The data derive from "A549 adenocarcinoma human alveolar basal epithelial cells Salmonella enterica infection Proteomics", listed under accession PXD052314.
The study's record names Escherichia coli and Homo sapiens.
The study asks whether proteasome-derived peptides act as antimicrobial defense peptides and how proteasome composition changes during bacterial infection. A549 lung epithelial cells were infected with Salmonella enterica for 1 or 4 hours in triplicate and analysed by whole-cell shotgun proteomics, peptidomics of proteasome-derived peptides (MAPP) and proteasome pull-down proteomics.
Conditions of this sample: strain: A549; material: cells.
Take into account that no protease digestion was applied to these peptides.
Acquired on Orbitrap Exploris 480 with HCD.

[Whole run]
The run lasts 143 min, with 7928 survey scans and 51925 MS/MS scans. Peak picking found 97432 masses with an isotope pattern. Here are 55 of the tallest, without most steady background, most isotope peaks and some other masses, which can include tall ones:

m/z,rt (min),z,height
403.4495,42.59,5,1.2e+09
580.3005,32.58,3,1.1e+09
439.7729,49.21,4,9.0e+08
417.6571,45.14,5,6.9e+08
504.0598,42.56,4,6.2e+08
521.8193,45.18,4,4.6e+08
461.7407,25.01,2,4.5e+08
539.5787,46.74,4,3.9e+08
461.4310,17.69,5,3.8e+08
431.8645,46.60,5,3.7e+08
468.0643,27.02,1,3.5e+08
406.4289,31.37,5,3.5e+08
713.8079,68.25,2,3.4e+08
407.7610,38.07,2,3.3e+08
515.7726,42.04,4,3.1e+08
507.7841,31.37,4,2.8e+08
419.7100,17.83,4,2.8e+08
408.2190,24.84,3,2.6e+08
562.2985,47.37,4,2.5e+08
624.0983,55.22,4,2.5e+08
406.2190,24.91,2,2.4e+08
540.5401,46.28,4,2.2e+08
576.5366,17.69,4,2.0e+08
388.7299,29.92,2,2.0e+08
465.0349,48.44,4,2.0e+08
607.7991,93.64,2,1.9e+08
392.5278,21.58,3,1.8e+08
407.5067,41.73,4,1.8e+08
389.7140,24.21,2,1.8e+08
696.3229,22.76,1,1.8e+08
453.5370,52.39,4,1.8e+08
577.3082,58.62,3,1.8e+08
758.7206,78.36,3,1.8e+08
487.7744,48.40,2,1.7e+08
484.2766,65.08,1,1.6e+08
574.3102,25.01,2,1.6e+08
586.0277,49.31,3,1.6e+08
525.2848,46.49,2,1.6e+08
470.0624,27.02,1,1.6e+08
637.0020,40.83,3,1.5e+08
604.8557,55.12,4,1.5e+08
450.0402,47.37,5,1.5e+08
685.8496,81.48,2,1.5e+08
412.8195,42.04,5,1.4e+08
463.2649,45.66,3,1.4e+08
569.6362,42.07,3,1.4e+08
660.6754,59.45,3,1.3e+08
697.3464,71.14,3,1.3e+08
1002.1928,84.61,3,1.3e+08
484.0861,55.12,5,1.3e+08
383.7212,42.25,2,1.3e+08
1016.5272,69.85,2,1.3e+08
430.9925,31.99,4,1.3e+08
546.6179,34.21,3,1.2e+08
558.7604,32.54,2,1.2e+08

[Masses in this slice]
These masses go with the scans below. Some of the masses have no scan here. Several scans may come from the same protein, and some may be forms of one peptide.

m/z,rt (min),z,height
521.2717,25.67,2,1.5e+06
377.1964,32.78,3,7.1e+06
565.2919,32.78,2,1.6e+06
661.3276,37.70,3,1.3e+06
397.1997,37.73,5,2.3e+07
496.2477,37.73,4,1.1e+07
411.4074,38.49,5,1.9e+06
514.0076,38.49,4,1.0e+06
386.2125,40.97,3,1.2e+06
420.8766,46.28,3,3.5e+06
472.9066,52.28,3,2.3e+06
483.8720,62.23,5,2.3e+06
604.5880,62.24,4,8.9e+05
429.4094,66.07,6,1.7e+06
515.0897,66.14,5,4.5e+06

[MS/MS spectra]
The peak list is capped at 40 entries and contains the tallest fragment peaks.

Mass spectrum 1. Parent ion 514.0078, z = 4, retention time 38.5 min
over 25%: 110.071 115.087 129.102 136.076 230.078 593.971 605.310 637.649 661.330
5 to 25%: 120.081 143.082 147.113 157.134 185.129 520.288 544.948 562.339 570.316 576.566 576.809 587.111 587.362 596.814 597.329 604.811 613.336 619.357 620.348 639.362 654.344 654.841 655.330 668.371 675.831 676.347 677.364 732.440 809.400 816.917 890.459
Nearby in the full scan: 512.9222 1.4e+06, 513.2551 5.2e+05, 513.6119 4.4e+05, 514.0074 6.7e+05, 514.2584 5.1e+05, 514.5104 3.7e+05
Interpreted peaks: 147.11 y1; 675.83 y13++; 816.92 y16++; 544.95 y16+++; 890.46 y17++; 593.97 y17+++; 637.65 y18+++; 661.33 y19+++; 143.08 b2; 129.10 y1-H2O; 115.09 a2; 110.07 immonium H; 120.08 immonium F
Best match: AAMFGPKGFGRGGAESHTFK, probability 90%

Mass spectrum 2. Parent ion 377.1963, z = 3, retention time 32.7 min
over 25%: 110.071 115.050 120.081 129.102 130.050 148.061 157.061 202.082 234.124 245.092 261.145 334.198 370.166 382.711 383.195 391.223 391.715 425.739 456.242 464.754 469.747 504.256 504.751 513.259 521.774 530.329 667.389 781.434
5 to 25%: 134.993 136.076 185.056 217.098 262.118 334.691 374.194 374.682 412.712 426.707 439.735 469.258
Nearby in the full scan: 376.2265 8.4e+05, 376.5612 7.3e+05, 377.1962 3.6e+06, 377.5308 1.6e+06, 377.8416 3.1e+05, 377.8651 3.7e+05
Interpreted peaks: 148.06 y1; 261.15 y2; 530.33 y4; 667.39 y5; 334.20 y5++; 781.43 y6; 391.22 y6++; 464.75 y7++; 521.77 y8++; 202.08 b2; 130.05 y1-H2O; 382.71 y6-NH3++; 456.24 y7-NH3++; 513.26 y8-NH3++; 185.06 b2-NH3; 370.17 b6-NH3++; 426.71 b7-NH3++; 234.12 int(NF-CO); 262.12 int(NF); 110.07 immonium H; 120.08 immonium F
Best match: SNFNHRLLE, probability 99%

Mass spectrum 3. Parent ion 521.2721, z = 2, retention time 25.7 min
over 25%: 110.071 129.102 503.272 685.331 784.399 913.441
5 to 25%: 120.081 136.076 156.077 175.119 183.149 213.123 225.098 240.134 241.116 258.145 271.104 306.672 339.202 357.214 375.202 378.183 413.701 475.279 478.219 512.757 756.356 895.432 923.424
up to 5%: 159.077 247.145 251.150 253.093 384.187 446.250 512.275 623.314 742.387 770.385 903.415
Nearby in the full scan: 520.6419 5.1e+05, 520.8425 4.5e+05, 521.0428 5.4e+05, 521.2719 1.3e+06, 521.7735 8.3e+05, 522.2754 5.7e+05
Interpreted peaks: 175.12 y1; 375.20 y3; 685.33 y5; 784.40 y6; 913.44 y7; 258.15 b2; 357.21 b3; 384.19 y6-NH3++; 895.43 y7-H2O; 240.13 b2-H2O; 241.12 b2-NH3; 339.20 b3-H2O; 512.76 precursor-NH3++; 120.08 immonium F; 136.08 immonium Y
Best match: KEVYFAER, probability 99%
Looks chimeric with: RFAAGHDAEGSHSHVHFDEKLHD [z=5] - 271.10 y2; 446.25 b4; 503.27 b5; 756.36 y6; 903.42 y7

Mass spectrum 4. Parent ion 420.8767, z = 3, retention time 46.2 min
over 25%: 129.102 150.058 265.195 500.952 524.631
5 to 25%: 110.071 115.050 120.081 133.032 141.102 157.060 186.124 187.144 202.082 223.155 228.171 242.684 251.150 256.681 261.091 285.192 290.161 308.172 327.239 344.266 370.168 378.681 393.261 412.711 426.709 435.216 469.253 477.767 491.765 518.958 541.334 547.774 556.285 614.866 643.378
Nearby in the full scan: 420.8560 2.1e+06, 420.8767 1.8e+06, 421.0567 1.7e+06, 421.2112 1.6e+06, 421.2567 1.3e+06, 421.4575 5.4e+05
Interpreted peaks: 150.06 y1; 202.08 b2; 378.68 b6++; 491.77 b8++; 556.29 b9++; 261.09 y2-H2O; 370.17 b6-NH3++; 426.71 b7-NH3++; 547.77 b9-NH3++; 110.07 immonium H; 120.08 immonium F
Best match: SNFNHRLLEM, probability 99%

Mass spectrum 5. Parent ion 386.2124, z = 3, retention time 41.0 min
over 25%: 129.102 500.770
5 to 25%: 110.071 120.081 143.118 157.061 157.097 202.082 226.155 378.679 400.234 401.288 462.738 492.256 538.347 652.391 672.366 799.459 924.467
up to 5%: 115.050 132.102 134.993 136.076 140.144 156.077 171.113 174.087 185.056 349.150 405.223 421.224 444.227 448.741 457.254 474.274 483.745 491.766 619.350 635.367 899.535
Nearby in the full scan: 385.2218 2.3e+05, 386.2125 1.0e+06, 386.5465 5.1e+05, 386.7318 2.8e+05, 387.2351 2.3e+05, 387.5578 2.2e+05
Interpreted peaks: 132.10 y1; 401.29 y3; 538.35 y4; 652.39 y5; 799.46 y6; 400.23 y6++; 457.25 y7++; 500.77 y8++; 157.10 b2; 378.68 b7++; 635.37 y5-NH3; 448.74 y7-NH3++; 491.77 y8-H2O++; 492.26 y8-NH3++; 129.10 a2; 174.09 int(SN-CO); 202.08 int(SN); 349.15 int(SNF); 110.07 immonium H; 120.08 immonium F
Best match: GVSNFNHRLL, probability 99%

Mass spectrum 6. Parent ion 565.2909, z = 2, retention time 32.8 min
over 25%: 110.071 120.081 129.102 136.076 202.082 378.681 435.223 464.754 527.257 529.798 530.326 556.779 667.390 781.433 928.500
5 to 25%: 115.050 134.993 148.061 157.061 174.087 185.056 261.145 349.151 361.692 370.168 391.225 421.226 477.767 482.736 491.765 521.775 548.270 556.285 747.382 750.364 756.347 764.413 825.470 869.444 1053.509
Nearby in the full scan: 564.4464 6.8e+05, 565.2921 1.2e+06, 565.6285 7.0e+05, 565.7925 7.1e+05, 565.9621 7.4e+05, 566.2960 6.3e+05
Same neutral mass as scan 2, in a different charge state and at about the same time. Shared peaks include scan 2's b2, y1, y2, y4, y5, y6, y7++ and y8++.
Interpreted peaks: 148.06 y1; 261.15 y2; 530.33 y4; 667.39 y5; 781.43 y6; 928.50 y7; 464.75 y7++; 521.78 y8++; 202.08 b2; 349.15 b3; 756.35 b6; 378.68 b6++; 869.44 b7; 435.22 b7++; 491.77 b8++; 764.41 y6-NH3; 185.06 b2-NH3; 370.17 b6-NH3++; 174.09 a2; 556.29 precursor-H2O++; 556.78 precursor-NH3++; 110.07 immonium H; 120.08 immonium F
Best match: SNFNHRLLE, probability 99%

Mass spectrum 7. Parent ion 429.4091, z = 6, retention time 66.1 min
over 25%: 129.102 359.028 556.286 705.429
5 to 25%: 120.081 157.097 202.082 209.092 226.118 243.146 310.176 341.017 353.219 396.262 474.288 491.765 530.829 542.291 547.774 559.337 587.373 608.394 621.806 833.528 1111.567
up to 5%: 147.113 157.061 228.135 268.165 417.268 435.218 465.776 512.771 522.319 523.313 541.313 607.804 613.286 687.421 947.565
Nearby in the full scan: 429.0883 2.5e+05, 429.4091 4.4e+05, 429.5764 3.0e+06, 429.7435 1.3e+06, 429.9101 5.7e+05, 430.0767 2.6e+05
Interpreted peaks: 147.11 y1; 310.18 y2; 705.43 y6; 353.22 y6++; 833.53 y7; 417.27 y7++; 947.57 y8; 474.29 y8++; 530.83 y9++; 587.37 y10++; 157.10 b2; 542.29 b14+++; 465.78 y8-NH3++; 522.32 y9-NH3++; 226.12 b3-H2O; 129.10 a2; 202.08 int(SN); 228.14 int(LN); 243.15 int(NK); 268.17 int(PGL); 396.26 int(KPGL); 120.08 immonium F
Best match: GVSNFNHRLLEMILNKPGLKYK, probability 90%

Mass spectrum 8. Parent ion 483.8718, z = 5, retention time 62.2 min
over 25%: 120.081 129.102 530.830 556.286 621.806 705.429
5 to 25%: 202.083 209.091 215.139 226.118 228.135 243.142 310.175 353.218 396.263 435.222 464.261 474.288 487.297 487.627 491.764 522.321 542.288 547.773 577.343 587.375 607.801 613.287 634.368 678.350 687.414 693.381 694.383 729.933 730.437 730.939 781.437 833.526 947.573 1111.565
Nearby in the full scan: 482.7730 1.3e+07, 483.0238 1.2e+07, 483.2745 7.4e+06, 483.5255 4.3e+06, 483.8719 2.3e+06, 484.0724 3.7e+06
Against scan 7, this peptide measures about 156.09 Da lighter. Shared peaks include that scan's y2, y6, y6++, y7, y8, y8++, y9++ and y10++.
Interpreted peaks: 310.18 y2; 705.43 y6; 353.22 y6++; 833.53 y7; 947.57 y8; 474.29 y8++; 530.83 y9++; 587.38 y10++; 202.08 b2; 435.22 b7++; 491.76 b8++; 1111.57 b9; 556.29 b9++; 621.81 b10++; 678.35 b11++; 129.10 y1-H2O; 522.32 y9-NH3++; 547.77 b9-NH3++; 613.29 b10-NH3++; 228.14 int(LN); 396.26 int(KPGL); 120.08 immonium F
Best match: SNFNHRLLEMILNKPGLKYK, probability 99%

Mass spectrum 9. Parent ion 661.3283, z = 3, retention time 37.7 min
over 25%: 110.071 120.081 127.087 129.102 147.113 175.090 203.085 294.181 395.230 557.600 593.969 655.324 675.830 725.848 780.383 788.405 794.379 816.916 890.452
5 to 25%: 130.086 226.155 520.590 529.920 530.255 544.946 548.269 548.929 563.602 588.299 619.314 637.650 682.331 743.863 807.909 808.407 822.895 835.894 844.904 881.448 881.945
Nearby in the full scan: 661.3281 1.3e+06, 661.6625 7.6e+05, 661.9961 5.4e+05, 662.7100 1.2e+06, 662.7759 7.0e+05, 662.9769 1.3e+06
Compared with scan 1, this peptide measures about 71.04 Da lighter. Shared peaks include scan 1's y1, y13++, y16++, y16+++, y17++, y17+++ and y18+++.
Interpreted peaks: 147.11 y1; 294.18 y2; 395.23 y3; 619.31 y5; 675.83 y13++; 788.41 y15++; 816.92 y16++; 544.95 y16+++; 890.45 y17++; 593.97 y17+++; 637.65 y18+++; 203.09 b2; 682.33 b14++; 725.85 b15++; 794.38 b16++; 844.90 b17++; 129.10 y1-H2O; 130.09 y1-NH3; 807.91 y16-H2O++; 808.41 y16-NH3++; 881.45 y17-H2O++; 881.95 y17-NH3++; 835.89 b17-H2O++; 175.09 a2; 655.32 precursor-H2O+++; 226.16 int(PK); 110.07 immonium H; 120.08 immonium F
Best match: AMFGPKGFGRGGAESHTFK, probability 99%

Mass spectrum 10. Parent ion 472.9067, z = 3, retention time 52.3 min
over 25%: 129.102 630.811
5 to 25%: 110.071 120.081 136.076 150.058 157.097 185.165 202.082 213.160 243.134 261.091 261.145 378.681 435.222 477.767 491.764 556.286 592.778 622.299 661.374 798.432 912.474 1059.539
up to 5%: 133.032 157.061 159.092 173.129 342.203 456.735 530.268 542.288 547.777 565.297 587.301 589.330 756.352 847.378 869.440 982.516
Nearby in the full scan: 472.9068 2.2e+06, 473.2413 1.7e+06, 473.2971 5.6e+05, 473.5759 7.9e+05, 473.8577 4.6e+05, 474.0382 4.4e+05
Relative to scan 5, the neutral mass is about 260.08 Da heavier. Recurring here: scan 5's b2 and b7++. Shifted by that mass, divided by the ion's charge: scan 5's y3 to 661.37 (y5 here), y4 to 798.43 (y6 here), y5 to 912.47 (y7 here), y6 to 1059.54 (y8 here), y6++ to 530.27 (y8++ here).
Interpreted peaks: 150.06 y1; 661.37 y5; 798.43 y6; 912.47 y7; 456.74 y7++; 1059.54 y8; 530.27 y8++; 587.30 y9++; 630.81 y10++; 157.10 b2; 756.35 b7; 378.68 b7++; 261.09 y2-H2O; 622.30 y10-NH3++; 129.10 a2; 202.08 int(SN); 243.13 int(LE); 110.07 immonium H; 120.08 immonium F
Best match: GVSNFNHRLLEM, probability 99%

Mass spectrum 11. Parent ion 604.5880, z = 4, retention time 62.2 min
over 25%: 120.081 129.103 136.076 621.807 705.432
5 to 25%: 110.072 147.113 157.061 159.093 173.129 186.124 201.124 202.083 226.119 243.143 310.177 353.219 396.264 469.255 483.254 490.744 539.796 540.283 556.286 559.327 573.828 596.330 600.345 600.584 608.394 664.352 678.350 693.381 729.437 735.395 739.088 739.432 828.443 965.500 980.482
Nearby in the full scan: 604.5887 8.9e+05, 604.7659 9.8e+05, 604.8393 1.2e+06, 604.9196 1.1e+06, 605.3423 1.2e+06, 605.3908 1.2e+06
Same neutral mass as scan 8, at another charge and at about the same time. Recurring here: scan 8's b2, b9++, b10++, b11++, y2, y6 and y6++.
Interpreted peaks: 147.11 y1; 310.18 y2; 705.43 y6; 353.22 y6++; 202.08 b2; 556.29 b9++; 621.81 b10++; 678.35 b11++; 129.10 y1-H2O; 965.50 b8-NH3; 483.25 b8-NH3++; 396.26 int(KPGL); 559.33 int(PGLKY); 110.07 immonium H; 120.08 immonium F; 136.08 immonium Y
Best match: SNFNHRLLEMILNKPGLKYK, probability 90%

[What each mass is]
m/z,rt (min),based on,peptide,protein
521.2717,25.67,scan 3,KEVYFAER,CRIP1
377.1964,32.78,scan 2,SNFNHRLLE,AKR1C2
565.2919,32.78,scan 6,SNFNHRLLE,AKR1C2
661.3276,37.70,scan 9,AMFGPKGFGRGGAESHTFK,CRIP1
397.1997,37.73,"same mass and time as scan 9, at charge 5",AMFGPKGFGRGGAESHTFK,CRIP1
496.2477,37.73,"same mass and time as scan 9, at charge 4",AMFGPKGFGRGGAESHTFK,CRIP1
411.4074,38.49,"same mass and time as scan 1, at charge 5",AAMFGPKGFGRGGAESHTFK,CRIP1
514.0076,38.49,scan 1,AAMFGPKGFGRGGAESHTFK,CRIP1
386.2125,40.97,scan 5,GVSNFNHRLL,AKR1C2
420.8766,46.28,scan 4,SNFNHRLLEM,AKR1C2
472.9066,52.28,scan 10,GVSNFNHRLLEM,AKR1C2
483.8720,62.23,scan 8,SNFNHRLLEMILNKPGLKYK,AKR1C2
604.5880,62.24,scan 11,SNFNHRLLEMILNKPGLKYK,AKR1C2
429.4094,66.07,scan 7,GVSNFNHRLLEMILNKPGLKYK,AKR1C2
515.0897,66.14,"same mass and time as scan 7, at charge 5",GVSNFNHRLLEMILNKPGLKYK,AKR1C2

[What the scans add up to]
- Scans 1, 3 and 9: 3 peptides of Cysteine-rich protein 1 (CRIP1, P50238). These scans cover residues 9-16 and 58-77 of its 77 residues.
- Scans 2, 4, 5, 6, 7, 8, 10 and 11: 6 peptides of Aldo-keto reductase family 1 member C2 (AKR1C2, P52895). These scans cover residues 164-185 of its 323 residues.